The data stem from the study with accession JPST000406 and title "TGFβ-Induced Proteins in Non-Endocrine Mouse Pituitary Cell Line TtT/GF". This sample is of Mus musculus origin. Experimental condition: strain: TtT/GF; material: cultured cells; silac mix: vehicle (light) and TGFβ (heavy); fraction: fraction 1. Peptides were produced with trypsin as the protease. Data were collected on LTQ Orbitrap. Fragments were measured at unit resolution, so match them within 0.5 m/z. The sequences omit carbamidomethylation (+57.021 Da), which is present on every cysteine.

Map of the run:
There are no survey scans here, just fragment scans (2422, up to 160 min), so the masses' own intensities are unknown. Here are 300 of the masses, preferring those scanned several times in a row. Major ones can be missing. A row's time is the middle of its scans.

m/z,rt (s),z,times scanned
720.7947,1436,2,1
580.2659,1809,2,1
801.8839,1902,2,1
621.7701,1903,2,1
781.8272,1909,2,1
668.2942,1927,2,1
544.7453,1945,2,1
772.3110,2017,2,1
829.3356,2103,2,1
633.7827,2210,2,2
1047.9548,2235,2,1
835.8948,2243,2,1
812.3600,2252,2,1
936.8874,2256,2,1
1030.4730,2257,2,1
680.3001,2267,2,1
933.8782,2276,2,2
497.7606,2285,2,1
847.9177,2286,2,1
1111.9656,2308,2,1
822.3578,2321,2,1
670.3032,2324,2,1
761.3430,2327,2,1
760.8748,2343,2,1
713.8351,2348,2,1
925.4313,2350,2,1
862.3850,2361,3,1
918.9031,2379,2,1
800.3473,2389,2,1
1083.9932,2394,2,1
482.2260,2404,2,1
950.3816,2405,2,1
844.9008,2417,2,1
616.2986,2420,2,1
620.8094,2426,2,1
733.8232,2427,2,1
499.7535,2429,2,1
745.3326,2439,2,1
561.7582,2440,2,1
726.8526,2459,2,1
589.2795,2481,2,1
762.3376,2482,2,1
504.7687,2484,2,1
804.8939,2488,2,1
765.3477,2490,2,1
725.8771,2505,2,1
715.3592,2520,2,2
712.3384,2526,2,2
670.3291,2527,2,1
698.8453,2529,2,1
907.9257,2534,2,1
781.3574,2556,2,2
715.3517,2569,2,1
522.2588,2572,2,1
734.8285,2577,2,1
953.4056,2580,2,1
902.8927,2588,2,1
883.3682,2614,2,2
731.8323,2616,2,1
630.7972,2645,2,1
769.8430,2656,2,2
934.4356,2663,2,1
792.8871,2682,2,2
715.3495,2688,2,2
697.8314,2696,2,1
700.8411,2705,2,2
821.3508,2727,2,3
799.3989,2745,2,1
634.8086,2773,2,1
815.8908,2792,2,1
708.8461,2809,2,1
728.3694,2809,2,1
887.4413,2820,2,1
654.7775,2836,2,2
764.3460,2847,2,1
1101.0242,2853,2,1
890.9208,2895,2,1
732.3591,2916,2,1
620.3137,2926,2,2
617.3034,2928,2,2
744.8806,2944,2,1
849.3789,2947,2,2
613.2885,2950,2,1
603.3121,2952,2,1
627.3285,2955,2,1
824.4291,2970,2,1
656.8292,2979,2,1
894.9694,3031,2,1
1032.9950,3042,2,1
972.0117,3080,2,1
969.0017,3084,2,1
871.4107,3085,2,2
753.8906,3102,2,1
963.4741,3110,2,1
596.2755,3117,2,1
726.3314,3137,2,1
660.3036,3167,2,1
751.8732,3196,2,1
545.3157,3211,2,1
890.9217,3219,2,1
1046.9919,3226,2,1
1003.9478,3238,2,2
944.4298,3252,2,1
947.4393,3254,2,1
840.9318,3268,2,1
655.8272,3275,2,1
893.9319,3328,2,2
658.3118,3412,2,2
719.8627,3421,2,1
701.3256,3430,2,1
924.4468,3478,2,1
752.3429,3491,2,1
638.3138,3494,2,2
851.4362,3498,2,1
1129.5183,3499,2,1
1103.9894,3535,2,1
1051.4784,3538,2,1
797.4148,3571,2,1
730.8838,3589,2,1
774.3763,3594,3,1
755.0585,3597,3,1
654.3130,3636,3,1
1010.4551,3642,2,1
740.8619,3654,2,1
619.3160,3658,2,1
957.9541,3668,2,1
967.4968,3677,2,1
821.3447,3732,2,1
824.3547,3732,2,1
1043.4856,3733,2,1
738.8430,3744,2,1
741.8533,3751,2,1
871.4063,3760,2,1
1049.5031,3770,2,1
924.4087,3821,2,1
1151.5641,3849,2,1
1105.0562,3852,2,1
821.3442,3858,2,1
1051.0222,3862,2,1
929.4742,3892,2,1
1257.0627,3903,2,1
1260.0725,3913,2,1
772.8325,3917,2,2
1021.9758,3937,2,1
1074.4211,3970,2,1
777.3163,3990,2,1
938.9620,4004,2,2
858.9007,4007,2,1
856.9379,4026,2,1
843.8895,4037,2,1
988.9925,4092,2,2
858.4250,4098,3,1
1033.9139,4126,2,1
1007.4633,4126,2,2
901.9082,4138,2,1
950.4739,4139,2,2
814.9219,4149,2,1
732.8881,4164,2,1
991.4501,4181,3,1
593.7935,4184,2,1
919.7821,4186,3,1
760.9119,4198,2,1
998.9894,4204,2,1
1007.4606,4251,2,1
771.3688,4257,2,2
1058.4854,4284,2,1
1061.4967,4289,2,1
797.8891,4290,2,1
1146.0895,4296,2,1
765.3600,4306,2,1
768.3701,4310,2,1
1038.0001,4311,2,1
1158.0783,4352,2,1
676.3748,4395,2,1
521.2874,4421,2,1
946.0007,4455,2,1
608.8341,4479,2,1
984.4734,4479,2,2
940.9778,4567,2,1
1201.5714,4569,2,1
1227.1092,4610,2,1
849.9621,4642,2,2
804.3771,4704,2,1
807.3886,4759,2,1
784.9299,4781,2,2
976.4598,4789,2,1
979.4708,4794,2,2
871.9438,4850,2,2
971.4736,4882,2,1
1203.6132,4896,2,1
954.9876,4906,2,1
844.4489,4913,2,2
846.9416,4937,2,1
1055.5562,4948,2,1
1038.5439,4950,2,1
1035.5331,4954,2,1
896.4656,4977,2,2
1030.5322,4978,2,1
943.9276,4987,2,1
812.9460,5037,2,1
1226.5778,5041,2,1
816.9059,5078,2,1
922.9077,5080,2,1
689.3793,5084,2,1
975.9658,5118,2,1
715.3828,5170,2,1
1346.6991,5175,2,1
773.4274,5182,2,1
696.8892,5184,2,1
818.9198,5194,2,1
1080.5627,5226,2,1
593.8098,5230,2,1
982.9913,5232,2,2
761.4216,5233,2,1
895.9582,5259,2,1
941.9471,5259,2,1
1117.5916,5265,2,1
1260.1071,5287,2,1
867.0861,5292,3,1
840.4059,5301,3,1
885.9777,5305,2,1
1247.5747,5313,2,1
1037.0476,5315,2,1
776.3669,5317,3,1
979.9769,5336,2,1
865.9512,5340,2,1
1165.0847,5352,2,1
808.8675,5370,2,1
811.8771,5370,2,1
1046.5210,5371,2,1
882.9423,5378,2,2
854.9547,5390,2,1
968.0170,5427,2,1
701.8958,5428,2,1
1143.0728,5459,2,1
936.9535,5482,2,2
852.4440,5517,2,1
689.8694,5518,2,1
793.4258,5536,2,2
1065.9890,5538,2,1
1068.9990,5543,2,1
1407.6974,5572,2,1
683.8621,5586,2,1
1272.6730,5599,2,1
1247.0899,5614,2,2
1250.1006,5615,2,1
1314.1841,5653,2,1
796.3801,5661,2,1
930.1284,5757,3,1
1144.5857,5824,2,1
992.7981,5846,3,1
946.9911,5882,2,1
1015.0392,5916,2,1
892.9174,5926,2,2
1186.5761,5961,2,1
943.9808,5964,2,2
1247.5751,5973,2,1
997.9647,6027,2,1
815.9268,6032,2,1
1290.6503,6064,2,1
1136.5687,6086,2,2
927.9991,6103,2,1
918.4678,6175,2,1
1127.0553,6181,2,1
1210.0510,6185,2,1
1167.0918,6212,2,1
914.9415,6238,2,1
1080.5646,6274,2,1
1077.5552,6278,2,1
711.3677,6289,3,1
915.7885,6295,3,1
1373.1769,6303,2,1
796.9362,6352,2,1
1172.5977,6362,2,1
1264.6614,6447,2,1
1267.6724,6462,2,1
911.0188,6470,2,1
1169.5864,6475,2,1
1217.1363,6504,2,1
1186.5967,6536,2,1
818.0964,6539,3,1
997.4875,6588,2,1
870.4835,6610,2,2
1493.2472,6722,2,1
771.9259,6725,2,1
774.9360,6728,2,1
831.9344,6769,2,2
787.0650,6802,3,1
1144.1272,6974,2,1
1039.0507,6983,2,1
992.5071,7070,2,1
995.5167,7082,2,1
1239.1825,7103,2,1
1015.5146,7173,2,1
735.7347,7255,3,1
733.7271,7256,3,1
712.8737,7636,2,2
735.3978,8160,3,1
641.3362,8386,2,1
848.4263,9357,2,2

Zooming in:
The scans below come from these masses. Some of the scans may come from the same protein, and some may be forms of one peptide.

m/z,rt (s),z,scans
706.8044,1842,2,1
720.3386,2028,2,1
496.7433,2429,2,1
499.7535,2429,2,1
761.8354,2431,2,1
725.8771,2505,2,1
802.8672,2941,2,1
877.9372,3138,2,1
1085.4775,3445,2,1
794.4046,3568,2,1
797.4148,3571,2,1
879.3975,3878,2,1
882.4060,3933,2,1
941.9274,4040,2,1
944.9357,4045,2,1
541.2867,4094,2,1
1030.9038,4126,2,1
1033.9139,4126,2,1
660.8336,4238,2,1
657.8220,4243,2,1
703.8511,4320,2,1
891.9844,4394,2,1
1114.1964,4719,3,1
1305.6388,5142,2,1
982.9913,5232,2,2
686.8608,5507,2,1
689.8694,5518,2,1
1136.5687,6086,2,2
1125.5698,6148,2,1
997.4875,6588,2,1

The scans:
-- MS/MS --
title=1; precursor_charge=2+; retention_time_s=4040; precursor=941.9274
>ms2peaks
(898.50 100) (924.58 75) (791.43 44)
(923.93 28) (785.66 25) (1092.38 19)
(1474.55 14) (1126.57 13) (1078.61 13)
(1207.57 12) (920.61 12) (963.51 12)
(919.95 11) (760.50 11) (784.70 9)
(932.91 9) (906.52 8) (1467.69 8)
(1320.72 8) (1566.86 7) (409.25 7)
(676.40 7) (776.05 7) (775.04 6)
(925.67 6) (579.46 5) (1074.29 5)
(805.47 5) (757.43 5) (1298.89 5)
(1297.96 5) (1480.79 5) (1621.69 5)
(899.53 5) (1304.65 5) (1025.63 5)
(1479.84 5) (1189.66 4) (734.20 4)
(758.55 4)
Candidates: {"ASQEFLEDGDPDGLFSR": "confident"}
What each peak is:
| m/z | ion |
|---|---|
| 409.25 | y3 |
| 579.46 | y5 |
| 791.43 | y7 |
| 805.47 | b7 |
| 906.52 | y8 |
| 920.61 | b8 |
| 932.91 | prec-18(2+) |
| 963.51 | y9 |
| 1078.61 | y10 |
| 1092.38 | b10 |
| 1207.57 | y11 |
| 1304.65 | b12 |
| 1320.72 | y12 |
| 1467.69 | y13 |
| 1474.55 | b14 |
| 1621.69 | b15 |

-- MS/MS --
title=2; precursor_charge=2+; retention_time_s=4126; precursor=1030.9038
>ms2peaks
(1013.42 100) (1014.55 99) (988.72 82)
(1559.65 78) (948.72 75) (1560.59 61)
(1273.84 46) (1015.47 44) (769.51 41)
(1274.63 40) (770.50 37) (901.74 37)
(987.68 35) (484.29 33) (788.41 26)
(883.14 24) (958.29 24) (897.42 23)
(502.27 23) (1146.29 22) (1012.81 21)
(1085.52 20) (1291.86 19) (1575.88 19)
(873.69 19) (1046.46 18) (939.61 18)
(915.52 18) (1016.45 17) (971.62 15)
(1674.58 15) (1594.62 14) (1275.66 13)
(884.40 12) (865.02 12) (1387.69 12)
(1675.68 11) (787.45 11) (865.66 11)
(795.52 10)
Candidates: {"EEKDPGMGAMGGMGGGMGGGMF": "probable"}
What each peak is:
| m/z | ion |
|---|---|
| 484.29 | b4-18 |
| 502.27 | b4 |
| 769.51 | b7-18 |
| 787.45 | b7 |
| 883.14 | b20(2+) |
| 884.40 | y10-17 |
| 897.42 | b9-18 |
| 901.74 | y20(2+) or y10 |
| 915.52 | b9 |
| 948.72 | b21(2+) |
| 958.29 | y11 |
| 1015.47 | y12 |
| 1016.45 | y12+i |
| 1046.46 | b10 |
| 1085.52 | b11-18 |
| 1146.29 | y13 |
| 1387.69 | b15-18 |
| 1559.65 | y18 |
| 1560.59 | y18+i |
| 1575.88 | b17-18 |
| 1674.58 | y19 |
| 1675.68 | y19+i |

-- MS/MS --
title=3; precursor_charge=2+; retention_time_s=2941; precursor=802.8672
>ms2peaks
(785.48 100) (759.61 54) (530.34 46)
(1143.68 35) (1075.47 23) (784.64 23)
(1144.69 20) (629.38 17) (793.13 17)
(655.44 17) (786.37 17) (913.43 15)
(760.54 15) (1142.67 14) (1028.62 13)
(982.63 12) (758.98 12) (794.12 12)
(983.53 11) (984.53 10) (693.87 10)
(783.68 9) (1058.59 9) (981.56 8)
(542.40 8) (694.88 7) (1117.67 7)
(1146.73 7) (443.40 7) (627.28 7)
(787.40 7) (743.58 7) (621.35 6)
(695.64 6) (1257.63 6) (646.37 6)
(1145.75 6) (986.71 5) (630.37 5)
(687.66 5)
Candidates: {"FADQDDIGNVSFDR[+6.0201]": "confident"}
What each peak is:
| m/z | ion |
|---|---|
| 443.40 | y3 |
| 530.34 | y4 |
| 629.38 | y5 |
| 630.37 | y5+i |
| 693.87 | y12(2+) |
| 743.58 | y6 |
| 913.43 | y8 |
| 1028.62 | y9 |
| 1058.59 | b10-17 |
| 1075.47 | b10 |
| 1143.68 | y10 |
| 1144.69 | y10+i |

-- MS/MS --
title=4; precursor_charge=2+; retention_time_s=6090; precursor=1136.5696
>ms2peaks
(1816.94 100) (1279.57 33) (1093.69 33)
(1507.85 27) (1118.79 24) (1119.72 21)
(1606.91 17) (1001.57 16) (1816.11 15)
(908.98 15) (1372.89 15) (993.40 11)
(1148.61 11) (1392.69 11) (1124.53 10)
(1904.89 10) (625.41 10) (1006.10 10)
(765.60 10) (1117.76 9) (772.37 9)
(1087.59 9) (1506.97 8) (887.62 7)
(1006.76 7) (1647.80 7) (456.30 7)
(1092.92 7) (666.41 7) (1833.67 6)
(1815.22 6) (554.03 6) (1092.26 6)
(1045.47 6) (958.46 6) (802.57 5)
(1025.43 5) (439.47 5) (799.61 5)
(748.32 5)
Candidates: {"VEQVPIVDIMFNDFGEASQK[+6.0201]": "confident"}
What each peak is:
| m/z | ion |
|---|---|
| 456.30 | b4 |
| 625.41 | y6 |
| 666.41 | b6 |
| 748.32 | b7-17 |
| 765.60 | b7 |
| 772.37 | y7 |
| 887.62 | y8 |
| 908.98 | y16(2+) |
| 958.46 | y17(2+) |
| 993.40 | b9 |
| 1001.57 | y9 |
| 1124.53 | b10 |
| 1148.61 | y10 |
| 1279.57 | y11 |
| 1392.69 | y12 |
| 1507.85 | y13 |
| 1606.91 | y14 |
| 1647.80 | b14 |
| 1816.11 | b16-18 |
| 1816.94 | y16 |
| 1904.89 | b17 |

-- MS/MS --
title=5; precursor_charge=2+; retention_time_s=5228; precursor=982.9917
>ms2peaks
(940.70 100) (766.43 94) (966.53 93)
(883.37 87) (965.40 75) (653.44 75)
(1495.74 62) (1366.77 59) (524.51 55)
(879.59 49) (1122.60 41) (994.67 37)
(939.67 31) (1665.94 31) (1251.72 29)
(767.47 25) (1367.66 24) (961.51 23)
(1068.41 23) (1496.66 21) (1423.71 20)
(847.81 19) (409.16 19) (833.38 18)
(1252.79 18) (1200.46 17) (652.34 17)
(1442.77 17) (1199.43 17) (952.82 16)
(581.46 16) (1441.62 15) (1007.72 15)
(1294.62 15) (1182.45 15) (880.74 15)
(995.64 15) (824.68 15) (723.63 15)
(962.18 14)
Candidates: {"LSVGLEDEQDLLEDLDR[+6.0201]": "confident"}
What each peak is:
| m/z | ion |
|---|---|
| 409.16 | y3 |
| 524.51 | y4 |
| 581.46 | b6-18 |
| 653.44 | y5 |
| 766.43 | y6 |
| 767.47 | y6+i |
| 824.68 | y14-18(2+) |
| 833.38 | y14(2+) |
| 879.59 | y7 |
| 880.74 | y7+i |
| 883.37 | y15(2+) |
| 994.67 | y8 |
| 995.64 | y8+i |
| 1068.41 | b10-18 |
| 1122.60 | y9 |
| 1199.43 | b11 |
| 1251.72 | y10 |
| 1252.79 | y10+i |
| 1294.62 | b12-18 |
| 1366.77 | y11 |
| 1367.66 | y11+i |
| 1423.71 | b13-18 |
| 1441.62 | b13 |
| 1442.77 | b13+i |
| 1495.74 | y12 |
| 1496.66 | y12+i |
| 1665.94 | y14 |

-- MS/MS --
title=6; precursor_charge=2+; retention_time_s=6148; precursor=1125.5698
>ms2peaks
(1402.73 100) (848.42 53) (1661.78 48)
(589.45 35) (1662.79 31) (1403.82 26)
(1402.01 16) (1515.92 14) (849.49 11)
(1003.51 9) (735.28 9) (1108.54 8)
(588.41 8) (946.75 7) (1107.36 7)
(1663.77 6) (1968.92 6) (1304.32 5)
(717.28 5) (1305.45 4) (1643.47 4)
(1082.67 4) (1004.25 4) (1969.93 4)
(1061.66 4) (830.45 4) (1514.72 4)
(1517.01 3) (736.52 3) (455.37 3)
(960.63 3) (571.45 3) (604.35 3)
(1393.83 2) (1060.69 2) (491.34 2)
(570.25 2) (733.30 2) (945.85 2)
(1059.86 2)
Candidates: {"EDPFVFIPEDDPLFPPIEK[+6.0201]": "confident"}
What each peak is:
| m/z | ion |
|---|---|
| 570.25 | b5-18 |
| 571.45 | y5-18 |
| 588.41 | b5 |
| 589.45 | y5 |
| 717.28 | b6-18 |
| 735.28 | b6 |
| 830.45 | b7-18 |
| 848.42 | b7 |
| 946.75 | y8 |
| 1003.51 | y17(2+) |
| 1061.66 | y9 |
| 1402.73 | y12 |
| 1403.82 | y12+i |
| 1514.72 | b13 |
| 1515.92 | y13 |
| 1517.01 | y13+i |
| 1661.78 | b14 |
| 1968.92 | b17 |
| 1969.93 | b17+i |

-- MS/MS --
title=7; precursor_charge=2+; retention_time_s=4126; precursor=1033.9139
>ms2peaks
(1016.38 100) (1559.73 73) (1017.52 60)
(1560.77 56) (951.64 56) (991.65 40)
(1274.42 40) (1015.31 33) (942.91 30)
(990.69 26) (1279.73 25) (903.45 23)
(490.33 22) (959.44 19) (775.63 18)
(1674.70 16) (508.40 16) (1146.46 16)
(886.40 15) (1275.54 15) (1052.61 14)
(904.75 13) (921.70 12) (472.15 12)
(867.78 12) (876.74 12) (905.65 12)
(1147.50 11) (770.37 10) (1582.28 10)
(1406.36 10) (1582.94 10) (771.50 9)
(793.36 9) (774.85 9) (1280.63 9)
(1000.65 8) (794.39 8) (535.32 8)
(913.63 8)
Relative to scan 2, this peptide measures about 6.02 Da heavier. Recurring here: scan 2's y12, y13, y18 and y19. Moved by the same mass, divided by the ion's charge: scan 2's b4 to 508.40, b7 to 793.36, b9 to 921.70, b10 to 1052.61, b21(2+) to 951.64.
Candidates: {"EEK[+6.0201]DPGMGAMGGMGGGMGGGMF": "probable"}
What each peak is:
| m/z | ion |
|---|---|
| 490.33 | b4-18 |
| 508.40 | b4 |
| 770.37 | y9 |
| 775.63 | b7-18 |
| 793.36 | b7 |
| 903.45 | b9-18 |
| 921.70 | b9 |
| 951.64 | b21(2+) |
| 1015.31 | y12 |
| 1052.61 | b10 |
| 1146.46 | y13 |
| 1147.50 | y13+i |
| 1274.42 | y15 |
| 1275.54 | y15+i |
| 1279.73 | b13-18 |
| 1559.73 | y18 |
| 1560.77 | y18+i |
| 1674.70 | y19 |

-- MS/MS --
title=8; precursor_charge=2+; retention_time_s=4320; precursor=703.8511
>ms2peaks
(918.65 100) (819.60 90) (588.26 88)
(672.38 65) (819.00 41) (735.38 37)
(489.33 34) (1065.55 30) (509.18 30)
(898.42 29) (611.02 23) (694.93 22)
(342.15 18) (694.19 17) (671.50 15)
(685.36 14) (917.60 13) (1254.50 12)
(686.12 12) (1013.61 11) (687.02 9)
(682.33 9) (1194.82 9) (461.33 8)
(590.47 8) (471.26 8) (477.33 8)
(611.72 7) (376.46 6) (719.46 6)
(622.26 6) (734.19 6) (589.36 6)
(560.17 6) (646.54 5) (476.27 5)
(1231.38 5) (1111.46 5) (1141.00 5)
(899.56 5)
Candidates: {"DPEFVFYDQLK[+6.0201]": "confident"}
What each peak is:
| m/z | ion |
|---|---|
| 342.15 | b3 |
| 376.46 | y3-18 |
| 461.33 | a4 |
| 471.26 | b4-18 |
| 489.33 | b4 |
| 509.18 | y4 |
| 560.17 | a5 |
| 588.26 | b5 |
| 589.36 | b5+i |
| 646.54 | y10(2+) |
| 672.38 | y5 |
| 694.93 | prec-18(2+) |
| 735.38 | b6 |
| 819.60 | y6 |
| 898.42 | b7 |
| 899.56 | b7+i |
| 918.65 | y7 |
| 1013.61 | b8 |
| 1065.55 | y8 |
| 1194.82 | y9 |
| 1254.50 | b10 |

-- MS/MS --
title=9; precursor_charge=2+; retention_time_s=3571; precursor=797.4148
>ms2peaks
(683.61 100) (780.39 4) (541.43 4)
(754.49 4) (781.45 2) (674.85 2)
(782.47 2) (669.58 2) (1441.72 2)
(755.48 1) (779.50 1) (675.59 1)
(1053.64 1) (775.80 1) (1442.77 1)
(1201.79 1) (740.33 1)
Candidates: {"DIPNENELQFQIK[+6.0201]": "confident"}
What each peak is:
| m/z | ion |
|---|---|
| 669.58 | y5 |
| 683.61 | y11(2+) or b6 |
| 1053.64 | b9 |
| 1441.72 | b12 |
| 1442.77 | b12+i |

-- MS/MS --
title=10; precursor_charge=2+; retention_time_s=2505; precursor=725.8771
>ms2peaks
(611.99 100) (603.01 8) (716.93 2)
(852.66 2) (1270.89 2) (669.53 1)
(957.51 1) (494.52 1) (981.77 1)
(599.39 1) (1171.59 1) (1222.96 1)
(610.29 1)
Candidates: {"LDPGSEETQTLVR[+6.0201]": "confident"}
What each peak is:
| m/z | ion |
|---|---|
| 494.52 | y4 |
| 599.39 | b6 |
| 603.01 | y11-18(2+) |
| 611.99 | y11(2+) |
| 716.93 | prec-18(2+) |
| 852.66 | y7 |
| 957.51 | b9 |

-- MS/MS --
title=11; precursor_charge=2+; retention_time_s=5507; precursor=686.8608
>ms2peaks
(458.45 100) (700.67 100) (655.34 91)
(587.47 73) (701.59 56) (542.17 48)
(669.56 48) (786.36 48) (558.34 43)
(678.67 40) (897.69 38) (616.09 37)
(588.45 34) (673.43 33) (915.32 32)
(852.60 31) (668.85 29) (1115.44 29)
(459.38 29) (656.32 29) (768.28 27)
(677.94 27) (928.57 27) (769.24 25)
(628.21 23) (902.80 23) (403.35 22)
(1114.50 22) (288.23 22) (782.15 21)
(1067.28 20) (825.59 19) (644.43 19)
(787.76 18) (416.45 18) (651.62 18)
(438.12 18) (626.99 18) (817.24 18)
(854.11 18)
Candidates: {"EEWDIIEGLIR": "confident"}
What each peak is:
| m/z | ion |
|---|---|
| 288.23 | y2 |
| 458.45 | y4 |
| 459.38 | y4+i |
| 542.17 | b4-18 |
| 587.47 | y5 |
| 588.45 | y5+i |
| 655.34 | b5-18 |
| 656.32 | b5-18+i |
| 673.43 | b5 |
| 677.94 | prec-18(2+) |
| 700.67 | y6 |
| 701.59 | y6+i |
| 786.36 | b6 |
| 915.32 | b7 |
| 928.57 | y8 |
| 1114.50 | y9 |

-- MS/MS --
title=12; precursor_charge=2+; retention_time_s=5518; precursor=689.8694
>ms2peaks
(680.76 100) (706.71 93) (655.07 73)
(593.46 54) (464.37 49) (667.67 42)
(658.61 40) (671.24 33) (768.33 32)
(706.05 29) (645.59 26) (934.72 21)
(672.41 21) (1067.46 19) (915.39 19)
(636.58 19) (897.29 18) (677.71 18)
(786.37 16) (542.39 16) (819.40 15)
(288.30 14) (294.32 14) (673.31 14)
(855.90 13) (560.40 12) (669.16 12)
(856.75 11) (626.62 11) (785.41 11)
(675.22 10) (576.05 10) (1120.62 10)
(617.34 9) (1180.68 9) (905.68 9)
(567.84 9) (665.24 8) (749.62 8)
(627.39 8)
Relative to scan 11, this peptide measures about 6.02 Da heavier. The peaks in common include that scan's b6 and b7. Shifted by that mass: scan 11's y2 to 294.32, y4 to 464.37, y5 to 593.46, y6 to 706.71, y8 to 934.72.
Candidates: {"EEWDIIEGLIR[+6.0201]": "confident"}
What each peak is:
| m/z | ion |
|---|---|
| 294.32 | y2 |
| 464.37 | y4 |
| 542.39 | b4-18 |
| 560.40 | b4 |
| 593.46 | y5 |
| 680.76 | prec-18(2+) |
| 706.71 | y6 |
| 768.33 | b6-18 |
| 786.37 | b6 |
| 819.40 | y7 |
| 897.29 | b7-18 |
| 915.39 | b7 |
| 934.72 | y8 |
| 1067.46 | b9-18 |
| 1120.62 | y9 |
| 1180.68 | b10-18 |

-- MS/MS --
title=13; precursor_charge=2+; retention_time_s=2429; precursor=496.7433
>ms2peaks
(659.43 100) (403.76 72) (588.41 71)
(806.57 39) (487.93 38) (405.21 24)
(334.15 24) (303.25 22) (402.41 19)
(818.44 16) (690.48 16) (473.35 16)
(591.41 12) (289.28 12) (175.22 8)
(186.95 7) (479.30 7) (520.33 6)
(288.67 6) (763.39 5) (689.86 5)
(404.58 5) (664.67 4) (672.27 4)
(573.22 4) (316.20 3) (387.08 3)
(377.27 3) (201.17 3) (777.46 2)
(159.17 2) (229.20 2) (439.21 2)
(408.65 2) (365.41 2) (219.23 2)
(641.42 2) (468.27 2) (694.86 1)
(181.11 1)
Candidates: {"DAFADAVQR": "confident"}
What each peak is:
| m/z | ion |
|---|---|
| 159.17 | a2 |
| 175.22 | y1 |
| 303.25 | y2 |
| 316.20 | b3-18 |
| 334.15 | b3 |
| 377.27 | a4 |
| 402.41 | y3 |
| 403.76 | y7(2+) |
| 405.21 | b4 |
| 439.21 | y8(2+) |
| 473.35 | y4 |
| 487.93 | prec-18(2+) |
| 520.33 | b5 |
| 573.22 | b6-18 |
| 588.41 | y5 |
| 591.41 | b6 |
| 641.42 | y6-18 |
| 659.43 | y6 |
| 690.48 | b7 |
| 806.57 | y7 |
| 818.44 | b8 |

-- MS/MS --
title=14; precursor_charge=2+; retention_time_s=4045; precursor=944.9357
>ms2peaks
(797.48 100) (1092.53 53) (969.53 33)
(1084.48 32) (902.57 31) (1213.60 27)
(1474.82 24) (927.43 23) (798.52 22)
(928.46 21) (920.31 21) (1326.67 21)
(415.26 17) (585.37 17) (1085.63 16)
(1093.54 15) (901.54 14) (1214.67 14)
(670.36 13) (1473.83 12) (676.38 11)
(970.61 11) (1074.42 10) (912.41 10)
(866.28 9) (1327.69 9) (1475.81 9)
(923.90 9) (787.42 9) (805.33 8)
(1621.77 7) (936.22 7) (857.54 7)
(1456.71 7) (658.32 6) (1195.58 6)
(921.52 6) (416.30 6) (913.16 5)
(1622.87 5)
Compared with scan 1, the neutral mass is about 6.02 Da heavier. Recurring here: scan 1's b7, b8, b10, b14 and b15. Moved by the same mass: that scan's y3 to 415.26, y5 to 585.37, y7 to 797.48, y8 to 912.41, y9 to 969.53.
Candidates: {"ASQEFLEDGDPDGLFSR[+6.0201]": "confident"}
What each peak is:
| m/z | ion |
|---|---|
| 415.26 | y3 |
| 585.37 | y5 |
| 658.32 | b6-18 |
| 676.38 | b6 |
| 787.42 | b7-18 |
| 797.48 | y7 |
| 798.52 | y7+i |
| 805.33 | b7 |
| 866.28 | y15(2+) |
| 902.57 | b8-18 |
| 912.41 | y8 |
| 920.31 | b8 |
| 936.22 | prec-18(2+) |
| 969.53 | y9 |
| 970.61 | y9+i |
| 1074.42 | b10-18 |
| 1084.48 | y10 |
| 1085.63 | y10+i |
| 1092.53 | b10 |
| 1093.54 | b10+i |
| 1195.58 | y11-18 |
| 1213.60 | y11 |
| 1214.67 | y11+i |
| 1326.67 | y12 |
| 1327.69 | y12+i |
| 1473.83 | y13 |
| 1474.82 | b14 |
| 1475.81 | b14+i |
| 1621.77 | b15 |
| 1622.87 | b15+i |

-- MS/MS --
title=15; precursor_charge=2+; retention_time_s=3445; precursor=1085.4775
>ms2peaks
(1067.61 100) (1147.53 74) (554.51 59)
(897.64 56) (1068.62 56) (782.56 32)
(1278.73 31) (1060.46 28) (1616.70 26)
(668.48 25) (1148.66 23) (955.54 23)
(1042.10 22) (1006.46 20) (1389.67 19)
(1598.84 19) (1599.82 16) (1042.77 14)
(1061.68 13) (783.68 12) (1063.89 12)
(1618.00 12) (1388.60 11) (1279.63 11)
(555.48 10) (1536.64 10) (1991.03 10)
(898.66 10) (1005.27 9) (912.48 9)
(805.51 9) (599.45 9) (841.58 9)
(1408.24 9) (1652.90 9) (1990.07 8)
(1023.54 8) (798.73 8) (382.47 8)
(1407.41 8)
Candidates: {"FLGSNDEEMSYDNNPYIR[+6.0201]": "confident"}
What each peak is:
| m/z | ion |
|---|---|
| 554.51 | y4 |
| 555.48 | y4+i |
| 668.48 | y5 |
| 782.56 | y6 |
| 783.68 | y6+i |
| 897.64 | y7 |
| 898.66 | y7+i |
| 955.54 | y16(2+) |
| 1006.46 | b9-17 |
| 1023.54 | b9 |
| 1060.46 | y8 |
| 1147.53 | y9 |
| 1148.66 | y9+i |
| 1278.73 | y10 |
| 1279.63 | y10+i |
| 1388.60 | b12 |
| 1389.67 | y11-18 |
| 1536.64 | y12 |
| 1598.84 | b14-18 |
| 1599.82 | b14-18+i |
| 1616.70 | b14 |
| 1990.07 | b17 |
| 1991.03 | b17+i |

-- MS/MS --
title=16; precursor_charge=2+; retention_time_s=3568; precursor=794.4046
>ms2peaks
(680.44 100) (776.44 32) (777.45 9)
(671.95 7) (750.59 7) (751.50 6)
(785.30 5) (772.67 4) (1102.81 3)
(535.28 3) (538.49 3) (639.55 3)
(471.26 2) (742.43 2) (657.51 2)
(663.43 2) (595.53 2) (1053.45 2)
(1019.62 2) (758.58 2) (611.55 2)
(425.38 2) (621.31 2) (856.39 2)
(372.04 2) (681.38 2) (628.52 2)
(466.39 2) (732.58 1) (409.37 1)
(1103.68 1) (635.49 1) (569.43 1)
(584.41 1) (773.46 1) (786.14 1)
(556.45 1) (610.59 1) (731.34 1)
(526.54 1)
Candidates: {"DIPNENELQFQIK": "probable"}
What each peak is:
| m/z | ion |
|---|---|
| 535.28 | y4 |
| 663.43 | y5 |
| 680.44 | y11(2+) |
| 776.44 | y6 |
| 777.45 | y6+i |
| 785.30 | prec-18(2+) |
| 1053.45 | b9 |

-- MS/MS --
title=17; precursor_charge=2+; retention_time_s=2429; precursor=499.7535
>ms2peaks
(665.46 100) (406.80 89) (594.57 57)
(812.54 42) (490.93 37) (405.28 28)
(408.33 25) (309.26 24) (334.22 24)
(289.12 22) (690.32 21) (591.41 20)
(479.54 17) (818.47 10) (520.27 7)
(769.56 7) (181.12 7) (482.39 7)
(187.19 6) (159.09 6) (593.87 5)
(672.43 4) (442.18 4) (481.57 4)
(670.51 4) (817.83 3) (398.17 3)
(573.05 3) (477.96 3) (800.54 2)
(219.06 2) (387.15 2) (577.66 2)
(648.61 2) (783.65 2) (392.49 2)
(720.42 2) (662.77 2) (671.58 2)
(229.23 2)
Against scan 13, the neutral mass is about 6.02 Da heavier. Recurring here: scan 13's b3, b4, b5, b6, b7 and b8. Shifted by that mass: scan 13's y1 to 181.12, y2 to 309.26, y3 to 408.33, y4 to 479.54, y5 to 594.57.
Candidates: {"DAFADAVQR[+6.0201]": "confident"}
What each peak is:
| m/z | ion |
|---|---|
| 159.09 | a2 |
| 181.12 | y1 |
| 187.19 | b2 |
| 309.26 | y2 |
| 334.22 | b3 |
| 405.28 | b4 |
| 406.80 | y7(2+) |
| 408.33 | y3 |
| 479.54 | y4 |
| 490.93 | prec-18(2+) |
| 520.27 | b5 |
| 591.41 | b6 |
| 594.57 | y5 |
| 665.46 | y6 |
| 672.43 | b7-18 |
| 690.32 | b7 |
| 800.54 | b8-18 |
| 812.54 | y7 |
| 818.47 | b8 |

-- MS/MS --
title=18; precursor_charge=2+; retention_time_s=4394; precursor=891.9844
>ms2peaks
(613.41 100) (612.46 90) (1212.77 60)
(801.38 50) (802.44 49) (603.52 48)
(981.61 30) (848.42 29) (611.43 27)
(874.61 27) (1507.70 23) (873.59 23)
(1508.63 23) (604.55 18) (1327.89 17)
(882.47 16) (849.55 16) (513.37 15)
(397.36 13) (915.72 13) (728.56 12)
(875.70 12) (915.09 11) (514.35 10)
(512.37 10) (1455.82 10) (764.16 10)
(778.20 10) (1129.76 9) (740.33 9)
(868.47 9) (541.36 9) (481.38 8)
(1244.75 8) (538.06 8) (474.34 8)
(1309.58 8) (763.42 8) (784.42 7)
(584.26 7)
Candidates: {"DLVQDPSLLGGTISAYK[+6.0201]": "confident"}
What each peak is:
| m/z | ion |
|---|---|
| 474.34 | y4 |
| 728.56 | y14(2+) or y7-17 |
| 778.20 | y15(2+) |
| 784.42 | y8-18 |
| 868.47 | b8 |
| 915.72 | y9 |
| 981.61 | b9 |
| 1212.77 | y12 |
| 1327.89 | y13 |
| 1455.82 | y14 |

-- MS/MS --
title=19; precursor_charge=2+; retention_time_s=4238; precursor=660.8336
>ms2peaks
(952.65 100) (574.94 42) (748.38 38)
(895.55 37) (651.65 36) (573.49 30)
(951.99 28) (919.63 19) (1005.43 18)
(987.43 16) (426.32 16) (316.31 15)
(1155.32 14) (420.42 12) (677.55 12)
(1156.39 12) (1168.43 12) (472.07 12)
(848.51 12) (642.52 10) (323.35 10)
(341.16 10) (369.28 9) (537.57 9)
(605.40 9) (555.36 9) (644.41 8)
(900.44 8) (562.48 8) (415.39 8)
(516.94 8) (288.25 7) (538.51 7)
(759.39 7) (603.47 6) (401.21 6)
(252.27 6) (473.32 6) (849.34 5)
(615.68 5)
Candidates: {"DGPVGFADFVYK[+6.0201]": "confident"}
What each peak is:
| m/z | ion |
|---|---|
| 252.27 | b3-18 |
| 316.31 | y2 |
| 341.16 | a4 |
| 369.28 | b4 |
| 415.39 | y3 |
| 426.32 | b5 |
| 555.36 | b6-18 |
| 562.48 | y4 |
| 573.49 | b6 |
| 574.94 | y10(2+) |
| 603.47 | y11(2+) |
| 644.41 | b7 |
| 651.65 | prec-18(2+) |
| 677.55 | y5 |
| 748.38 | y6 |
| 759.39 | b8 |
| 895.55 | y7 |
| 952.65 | y8 |
| 987.43 | b10-18 |
| 1005.43 | b10 |
| 1168.43 | b11 |

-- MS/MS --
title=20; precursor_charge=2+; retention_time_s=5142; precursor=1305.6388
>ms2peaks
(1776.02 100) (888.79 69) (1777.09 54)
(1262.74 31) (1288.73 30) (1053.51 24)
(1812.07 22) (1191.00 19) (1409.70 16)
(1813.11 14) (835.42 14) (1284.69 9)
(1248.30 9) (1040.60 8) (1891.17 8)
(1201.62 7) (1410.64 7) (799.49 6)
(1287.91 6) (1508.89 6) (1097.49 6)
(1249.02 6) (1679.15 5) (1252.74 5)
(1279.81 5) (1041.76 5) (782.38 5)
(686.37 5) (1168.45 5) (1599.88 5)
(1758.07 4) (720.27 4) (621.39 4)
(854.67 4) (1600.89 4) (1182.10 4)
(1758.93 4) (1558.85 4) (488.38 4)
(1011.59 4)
Candidates: {"DDVSGFVDPGLVLQDAQALHEAGEK": "confident"}
What each peak is:
| m/z | ion |
|---|---|
| 621.39 | b6 |
| 720.27 | b7 |
| 835.42 | b8 |
| 854.67 | y8 |
| 888.79 | y17(2+) |
| 1053.51 | y10 |
| 1097.49 | y21(2+) |
| 1191.00 | y23(2+) |
| 1201.62 | b12 |
| 1248.30 | y24(2+) |
| 1279.81 | y12-17 |
| 1409.70 | y13 |
| 1410.64 | y13+i |
| 1508.89 | y14 |
| 1679.15 | y16 |
| 1758.07 | y17-18 |
| 1776.02 | y17 |
| 1777.09 | y17+i |
| 1891.17 | y18 |

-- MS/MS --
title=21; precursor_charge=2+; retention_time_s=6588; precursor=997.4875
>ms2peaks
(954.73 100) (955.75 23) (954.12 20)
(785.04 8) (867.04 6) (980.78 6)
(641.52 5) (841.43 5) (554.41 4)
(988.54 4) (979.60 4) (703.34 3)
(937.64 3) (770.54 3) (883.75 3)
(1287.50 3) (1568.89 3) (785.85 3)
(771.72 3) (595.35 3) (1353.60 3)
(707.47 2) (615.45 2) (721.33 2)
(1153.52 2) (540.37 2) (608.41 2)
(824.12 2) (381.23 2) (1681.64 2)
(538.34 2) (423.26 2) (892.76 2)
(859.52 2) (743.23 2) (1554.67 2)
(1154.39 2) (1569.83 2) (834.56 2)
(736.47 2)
Candidates: {"DFYPAIADLFAESLQCK[+6.0201]": "confident"}
What each peak is:
| m/z | ion |
|---|---|
| 423.26 | y3-18 |
| 554.41 | y4 |
| 641.52 | y5 |
| 707.47 | b6 |
| 770.54 | y6 |
| 785.04 | y14(2+) |
| 841.43 | y7 |
| 1153.52 | b10 |
| 1154.39 | b10+i |
| 1287.50 | y11 |
| 1353.60 | b12 |
| 1568.89 | y14 |
| 1569.83 | y14+i |

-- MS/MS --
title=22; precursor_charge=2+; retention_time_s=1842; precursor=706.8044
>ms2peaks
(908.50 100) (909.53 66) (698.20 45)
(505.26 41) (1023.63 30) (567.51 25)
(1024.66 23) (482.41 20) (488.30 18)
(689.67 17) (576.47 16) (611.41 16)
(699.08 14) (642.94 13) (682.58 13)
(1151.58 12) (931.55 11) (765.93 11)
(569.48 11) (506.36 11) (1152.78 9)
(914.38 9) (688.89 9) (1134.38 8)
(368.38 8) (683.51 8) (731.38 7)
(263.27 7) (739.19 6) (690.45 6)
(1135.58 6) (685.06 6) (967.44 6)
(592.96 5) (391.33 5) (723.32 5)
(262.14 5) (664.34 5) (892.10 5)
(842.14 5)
Candidates: {"FNQDPEAEDEGR[+6.0201]": "confident"}
What each peak is:
| m/z | ion |
|---|---|
| 262.14 | b2 |
| 482.41 | y4 |
| 488.30 | b4-17 |
| 505.26 | b4 |
| 506.36 | b4+i |
| 567.51 | y10-18(2+) |
| 576.47 | y10(2+) |
| 611.41 | y5 |
| 664.34 | y6-18 |
| 682.58 | y6 |
| 698.20 | prec-18(2+) |
| 731.38 | b6 |
| 908.50 | y8 |
| 909.53 | y8+i |
| 931.55 | b8 |
| 1023.63 | y9 |
| 1024.66 | y9+i |
| 1151.58 | y10 |
| 1152.78 | y10+i |

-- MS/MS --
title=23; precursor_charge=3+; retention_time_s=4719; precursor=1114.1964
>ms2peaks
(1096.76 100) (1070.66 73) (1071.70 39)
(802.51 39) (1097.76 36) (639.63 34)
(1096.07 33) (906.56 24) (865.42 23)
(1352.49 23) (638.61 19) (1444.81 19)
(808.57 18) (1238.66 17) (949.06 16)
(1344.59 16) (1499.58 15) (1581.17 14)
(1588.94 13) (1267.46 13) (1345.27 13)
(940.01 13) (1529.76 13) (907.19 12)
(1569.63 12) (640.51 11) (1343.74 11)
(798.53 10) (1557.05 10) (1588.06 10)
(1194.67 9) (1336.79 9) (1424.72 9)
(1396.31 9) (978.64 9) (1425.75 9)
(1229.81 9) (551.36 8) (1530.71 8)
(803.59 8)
Candidates: {"EVDPLVYNMSHEDPGNVSYSEIGGLSEQIR[+6.0201]": "probable"}
What each peak is:
| m/z | ion |
|---|---|
| 551.36 | y4 |
| 798.53 | b7-18 |
| 808.57 | y7 |
| 865.42 | y8 |
| 906.56 | y17(2+) |
| 940.01 | b17-18(2+) |
| 949.06 | b17(2+) |
| 978.64 | y9 |
| 1194.67 | y11 |
| 1229.81 | b22-18(2+) |
| 1238.66 | b22(2+) |
| 1267.46 | b23(2+) |
| 1344.59 | y24(2+) |
| 1352.49 | b25(2+) |
| 1444.81 | y13 |
| 1499.58 | y27(2+) |
| 1529.76 | b13 |
| 1530.71 | b13+i |
| 1557.05 | y28(2+) |
| 1581.17 | b29(2+) |

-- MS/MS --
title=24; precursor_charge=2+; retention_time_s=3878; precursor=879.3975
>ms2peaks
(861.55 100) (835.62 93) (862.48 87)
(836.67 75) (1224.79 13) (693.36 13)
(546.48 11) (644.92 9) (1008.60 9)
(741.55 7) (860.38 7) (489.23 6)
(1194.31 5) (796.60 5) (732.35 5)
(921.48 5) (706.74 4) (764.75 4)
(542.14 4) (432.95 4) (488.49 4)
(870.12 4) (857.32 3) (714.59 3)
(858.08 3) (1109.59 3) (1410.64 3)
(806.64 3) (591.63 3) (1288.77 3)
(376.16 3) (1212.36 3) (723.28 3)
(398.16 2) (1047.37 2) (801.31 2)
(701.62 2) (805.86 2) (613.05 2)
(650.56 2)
Candidates: {"EFAGEDTSDLFLEER": "probable"}
What each peak is:
| m/z | ion |
|---|---|
| 546.48 | y4 |
| 613.05 | y10(2+) |
| 693.36 | y5 |
| 732.35 | b7-18 |
| 741.55 | y13(2+) |
| 921.48 | y7 |
| 1008.60 | y8 |
| 1047.37 | b10-18 |
| 1109.59 | y9 |
| 1212.36 | b11 |
| 1224.79 | y10 |
| 1410.64 | y12 |

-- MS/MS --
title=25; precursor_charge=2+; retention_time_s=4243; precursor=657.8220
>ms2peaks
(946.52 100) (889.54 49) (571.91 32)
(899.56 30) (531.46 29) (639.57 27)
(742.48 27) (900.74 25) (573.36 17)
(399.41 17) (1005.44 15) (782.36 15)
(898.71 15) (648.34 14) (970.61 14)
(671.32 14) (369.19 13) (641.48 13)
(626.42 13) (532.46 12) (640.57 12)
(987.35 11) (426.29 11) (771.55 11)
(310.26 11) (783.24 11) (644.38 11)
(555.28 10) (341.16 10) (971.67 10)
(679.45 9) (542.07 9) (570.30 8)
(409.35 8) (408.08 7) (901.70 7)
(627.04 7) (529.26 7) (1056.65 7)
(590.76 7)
Relative to scan 19, this peptide measures about 6.02 Da lighter. The peaks in common include that scan's b4, b5, b6, b7 and b10. Shifted by that mass: scan 19's y2 to 310.26, y3 to 409.35, y5 to 671.32, y6 to 742.48, y7 to 889.54.
Candidates: {"DGPVGFADFVYK": "confident"}
What each peak is:
| m/z | ion |
|---|---|
| 310.26 | y2 |
| 341.16 | a4 |
| 369.19 | b4 |
| 409.35 | y3 |
| 426.29 | b5 |
| 555.28 | b6-18 |
| 571.91 | y10(2+) |
| 573.36 | b6 |
| 626.42 | b7-18 |
| 644.38 | b7 |
| 671.32 | y5 |
| 742.48 | y6 |
| 889.54 | y7 |
| 946.52 | y8 |
| 1005.44 | b10 |

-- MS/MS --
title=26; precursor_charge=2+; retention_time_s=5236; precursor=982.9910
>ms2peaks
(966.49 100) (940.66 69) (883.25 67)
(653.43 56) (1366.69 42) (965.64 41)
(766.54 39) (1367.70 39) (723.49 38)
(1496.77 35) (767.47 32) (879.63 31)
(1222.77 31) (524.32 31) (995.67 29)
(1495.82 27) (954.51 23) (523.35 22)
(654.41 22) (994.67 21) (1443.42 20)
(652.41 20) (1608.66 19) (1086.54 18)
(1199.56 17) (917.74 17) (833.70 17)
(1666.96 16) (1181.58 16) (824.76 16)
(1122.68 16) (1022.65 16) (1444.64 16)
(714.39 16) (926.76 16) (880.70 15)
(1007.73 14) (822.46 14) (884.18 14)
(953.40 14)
Same precursor as scan 5 and at about the same time. The peaks in common include scan 5's y6, y7, y8, y9, y11, y12, y14(2+) and y15(2+).
Candidates: {"LSVGLEDEQDLLEDLDR[+6.0201]": "confident"}
What each peak is:
| m/z | ion |
|---|---|
| 524.32 | y4 |
| 653.43 | y5 |
| 654.41 | y5+i |
| 714.39 | b7 |
| 766.54 | y6 |
| 833.70 | y14(2+) |
| 879.63 | y7 |
| 880.70 | y7+i |
| 883.25 | y15(2+) |
| 917.74 | y16-18(2+) |
| 926.76 | y16(2+) |
| 953.40 | b9-18 |
| 954.51 | b9-17 |
| 994.67 | y8 |
| 1086.54 | b10 |
| 1122.68 | y9 |
| 1181.58 | b11-18 |
| 1199.56 | b11 |
| 1366.69 | y11 |
| 1367.70 | y11+i |
| 1495.82 | y12 |
| 1608.66 | y13 |

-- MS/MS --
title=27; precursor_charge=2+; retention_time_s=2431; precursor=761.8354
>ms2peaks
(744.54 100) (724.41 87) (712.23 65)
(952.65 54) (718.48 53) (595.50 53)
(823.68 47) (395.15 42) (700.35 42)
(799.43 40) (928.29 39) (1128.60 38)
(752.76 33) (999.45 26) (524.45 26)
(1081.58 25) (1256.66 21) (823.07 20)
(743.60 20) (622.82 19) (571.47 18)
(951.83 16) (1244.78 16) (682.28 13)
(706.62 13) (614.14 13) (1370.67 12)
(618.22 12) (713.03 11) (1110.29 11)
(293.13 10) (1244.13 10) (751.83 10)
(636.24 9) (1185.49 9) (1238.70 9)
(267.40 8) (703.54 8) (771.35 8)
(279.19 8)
Candidates: {"YDYEEVEAEGANK[+6.0201]": "confident"}
What each peak is:
| m/z | ion |
|---|---|
| 267.40 | y2 |
| 279.19 | b2 |
| 395.15 | y4 |
| 524.45 | y5 |
| 571.47 | b4 |
| 595.50 | y6 |
| 614.14 | y11-18(2+) |
| 622.82 | y11(2+) |
| 682.28 | b5-18 |
| 700.35 | b5 |
| 706.62 | y7-18 |
| 724.41 | y7 |
| 752.76 | prec-18(2+) |
| 771.35 | a6 |
| 799.43 | b6 |
| 823.68 | y8 |
| 928.29 | b7 |
| 952.65 | y9 |
| 999.45 | b8 |
| 1081.58 | y10 |
| 1128.60 | b9 |
| 1185.49 | b10 |
| 1238.70 | b11-18 |
| 1244.78 | y11 |
| 1256.66 | b11 |
| 1370.67 | b12 |

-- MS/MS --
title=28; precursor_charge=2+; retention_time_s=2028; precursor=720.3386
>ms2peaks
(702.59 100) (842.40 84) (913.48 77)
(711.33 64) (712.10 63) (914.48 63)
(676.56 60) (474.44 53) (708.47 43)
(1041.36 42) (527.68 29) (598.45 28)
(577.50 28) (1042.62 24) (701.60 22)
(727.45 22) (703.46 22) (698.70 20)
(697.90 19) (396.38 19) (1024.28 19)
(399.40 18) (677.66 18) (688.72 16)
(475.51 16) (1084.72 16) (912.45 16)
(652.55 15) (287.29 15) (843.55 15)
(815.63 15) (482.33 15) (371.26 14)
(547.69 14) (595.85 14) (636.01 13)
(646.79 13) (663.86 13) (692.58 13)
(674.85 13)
Candidates: {"LGDLQADSDESQR[+6.0201]": "confident"}
What each peak is:
| m/z | ion |
|---|---|
| 371.26 | a4 |
| 396.38 | y3 |
| 399.40 | b4 |
| 598.45 | b6 |
| 663.86 | y12(2+) |
| 711.33 | prec-18(2+) |
| 727.45 | y6 |
| 842.40 | y7 |
| 843.55 | y7+i |
| 913.48 | y8 |
| 1041.36 | y9 |

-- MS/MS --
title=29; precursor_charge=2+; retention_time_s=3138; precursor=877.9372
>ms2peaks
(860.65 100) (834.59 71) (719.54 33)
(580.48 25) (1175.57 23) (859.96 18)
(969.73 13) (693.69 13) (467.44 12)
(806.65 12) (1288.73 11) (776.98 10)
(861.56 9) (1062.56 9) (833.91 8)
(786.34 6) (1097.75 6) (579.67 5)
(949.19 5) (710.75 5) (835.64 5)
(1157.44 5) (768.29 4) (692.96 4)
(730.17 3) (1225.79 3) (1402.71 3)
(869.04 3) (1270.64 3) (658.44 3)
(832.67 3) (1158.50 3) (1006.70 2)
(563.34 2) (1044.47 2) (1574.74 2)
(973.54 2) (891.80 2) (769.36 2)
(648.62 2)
Candidates: {"SDDPDQQYLILNTAR[+6.0201]": "confident"}
What each peak is:
| m/z | ion |
|---|---|
| 467.44 | y4 |
| 580.48 | y5 |
| 658.44 | b6 |
| 693.69 | y6 |
| 719.54 | y12(2+) |
| 776.98 | y13(2+) |
| 786.34 | b7 |
| 806.65 | y7 |
| 834.59 | y14(2+) |
| 869.04 | prec-18(2+) |
| 969.73 | y8 |
| 1044.47 | b9-18 |
| 1062.56 | b9 |
| 1097.75 | y9 |
| 1175.57 | b10 |
| 1225.79 | y10 |
| 1270.64 | b11-18 |
| 1288.73 | b11 |
| 1402.71 | b12 |
| 1574.74 | b14 |

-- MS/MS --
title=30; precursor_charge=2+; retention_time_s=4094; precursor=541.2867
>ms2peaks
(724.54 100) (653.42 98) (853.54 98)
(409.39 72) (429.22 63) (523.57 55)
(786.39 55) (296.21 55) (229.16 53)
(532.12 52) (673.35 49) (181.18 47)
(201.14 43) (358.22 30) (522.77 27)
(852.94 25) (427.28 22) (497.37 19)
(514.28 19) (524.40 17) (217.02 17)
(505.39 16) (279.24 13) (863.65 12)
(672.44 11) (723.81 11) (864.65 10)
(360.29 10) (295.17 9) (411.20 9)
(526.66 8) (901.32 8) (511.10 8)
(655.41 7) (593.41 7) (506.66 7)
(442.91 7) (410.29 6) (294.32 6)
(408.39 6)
Candidates: {"DLEALMLDR[+6.0201]": "confident"}
What each peak is:
| m/z | ion |
|---|---|
| 181.18 | y1 |
| 201.14 | a2 |
| 229.16 | b2 |
| 279.24 | y2-17 |
| 296.21 | y2 |
| 358.22 | b3 |
| 409.39 | y3 |
| 410.29 | y3+i |
| 411.20 | b4-18 |
| 427.28 | y7(2+) |
| 429.22 | b4 |
| 514.28 | a5 |
| 532.12 | prec-18(2+) |
| 653.42 | y5 |
| 655.41 | b6-18 |
| 673.35 | b6 |
| 724.54 | y6 |
| 786.39 | b7 |
| 853.54 | y7 |
| 901.32 | b8 |

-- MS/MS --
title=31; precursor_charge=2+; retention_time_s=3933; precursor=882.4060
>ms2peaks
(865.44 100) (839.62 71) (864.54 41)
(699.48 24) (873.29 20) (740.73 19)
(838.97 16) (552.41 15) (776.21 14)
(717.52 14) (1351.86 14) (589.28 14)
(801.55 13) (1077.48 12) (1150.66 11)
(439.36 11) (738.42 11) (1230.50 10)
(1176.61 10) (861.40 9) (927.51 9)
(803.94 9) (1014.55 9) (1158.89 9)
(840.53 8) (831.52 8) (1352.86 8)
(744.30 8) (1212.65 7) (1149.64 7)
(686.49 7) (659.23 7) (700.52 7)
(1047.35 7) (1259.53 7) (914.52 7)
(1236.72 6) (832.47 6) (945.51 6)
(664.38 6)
Relative to scan 24, the neutral mass is about 6.02 Da heavier. Moved by the same mass: scan 24's y4 to 552.41, y5 to 699.48, y7 to 927.51, y8 to 1014.55, y10 to 1230.50.
Candidates: {"EFAGEDTSDLFLEER[+6.0201]": "confident"}
What each peak is:
| m/z | ion |
|---|---|
| 439.36 | y3 |
| 552.41 | y4 |
| 699.48 | y5 |
| 700.52 | y5+i |
| 744.30 | y13(2+) |
| 873.29 | prec-18(2+) |
| 927.51 | y7 |
| 1014.55 | y8 |
| 1047.35 | b10-18 |
| 1230.50 | y10 |

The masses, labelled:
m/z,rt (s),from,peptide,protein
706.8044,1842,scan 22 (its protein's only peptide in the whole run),FNQDPEAEDEGR[+6.0201],Ate1 (rests on one peptide)
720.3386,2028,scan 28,LGDLQADSDESQR[+6.0201],Myo18a
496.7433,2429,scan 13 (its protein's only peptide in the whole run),DAFADAVQR,Khsrp (rests on one peptide)
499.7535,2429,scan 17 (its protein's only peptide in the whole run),DAFADAVQR[+6.0201],Khsrp (rests on one peptide)
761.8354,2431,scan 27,YDYEEVEAEGANK[+6.0201],Pgm1
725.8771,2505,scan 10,LDPGSEETQTLVR[+6.0201],Eef1g
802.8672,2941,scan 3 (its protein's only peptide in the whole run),FADQDDIGNVSFDR[+6.0201],Ppp6r3 (rests on one peptide)
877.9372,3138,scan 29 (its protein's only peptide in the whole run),SDDPDQQYLILNTAR[+6.0201],Vps35 (rests on one peptide)
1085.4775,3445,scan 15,FLGSNDEEMSYDNNPYIR[+6.0201],Col5a1
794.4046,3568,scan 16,DIPNENELQFQIK,Ap2b1
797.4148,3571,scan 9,DIPNENELQFQIK[+6.0201],Ap2b1
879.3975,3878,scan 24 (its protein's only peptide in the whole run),EFAGEDTSDLFLEER,Xpo1 (rests on one peptide)
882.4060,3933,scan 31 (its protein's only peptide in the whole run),EFAGEDTSDLFLEER[+6.0201],Xpo1 (rests on one peptide)
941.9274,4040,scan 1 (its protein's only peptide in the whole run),ASQEFLEDGDPDGLFSR,Zc3hav1 (rests on one peptide)
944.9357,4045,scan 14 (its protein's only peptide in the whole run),ASQEFLEDGDPDGLFSR[+6.0201],Zc3hav1 (rests on one peptide)
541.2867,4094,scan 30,DLEALMLDR[+6.0201],Pgm1
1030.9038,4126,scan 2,EEKDPGMGAMGGMGGGMGGGMF,Hspd1
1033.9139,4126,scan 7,EEK[+6.0201]DPGMGAMGGMGGGMGGGMF,Hspd1
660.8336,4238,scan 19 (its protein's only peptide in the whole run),DGPVGFADFVYK[+6.0201],Xpot (rests on one peptide)
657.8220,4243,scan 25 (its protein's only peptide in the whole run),DGPVGFADFVYK,Xpot (rests on one peptide)
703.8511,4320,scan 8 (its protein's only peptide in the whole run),DPEFVFYDQLK[+6.0201],Ncln (rests on one peptide)
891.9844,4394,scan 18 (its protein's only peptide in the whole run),DLVQDPSLLGGTISAYK[+6.0201],Gphn (rests on one peptide)
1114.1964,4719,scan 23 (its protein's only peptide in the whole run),EVDPLVYNMSHEDPGNVSYSEIGGLSEQIR[+6.0201],Psmc6 (rests on one peptide)
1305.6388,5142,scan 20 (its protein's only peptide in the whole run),DDVSGFVDPGLVLQDAQALHEAGEK,Anxa8 (rests on one peptide)
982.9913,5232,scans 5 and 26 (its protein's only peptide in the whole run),LSVGLEDEQDLLEDLDR[+6.0201],Cth (rests on one peptide)
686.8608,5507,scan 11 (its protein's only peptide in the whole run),EEWDIIEGLIR,Decr1 (rests on one peptide)
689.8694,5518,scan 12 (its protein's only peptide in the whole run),EEWDIIEGLIR[+6.0201],Decr1 (rests on one peptide)
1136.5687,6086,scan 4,VEQVPIVDIMFNDFGEASQK[+6.0201],Col5a1
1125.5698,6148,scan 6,EDPFVFIPEDDPLFPPIEK[+6.0201],Nsun2
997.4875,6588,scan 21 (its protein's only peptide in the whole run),DFYPAIADLFAESLQCK[+6.0201],P3h4 (rests on one peptide)

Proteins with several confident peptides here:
- Scans 4 and 15: 2 peptides of Collagen alpha-1(V) chain (Col5a1, O88207). These scans cover residues 1766-1783 and 1807-1826 of its 1838 residues.
- Scans 27 and 30: 2 peptides of Phosphoglucomutase-1 (Pgm1, Q9D0F9). These scans cover residues 428-440 and 444-452 of its 562 residues.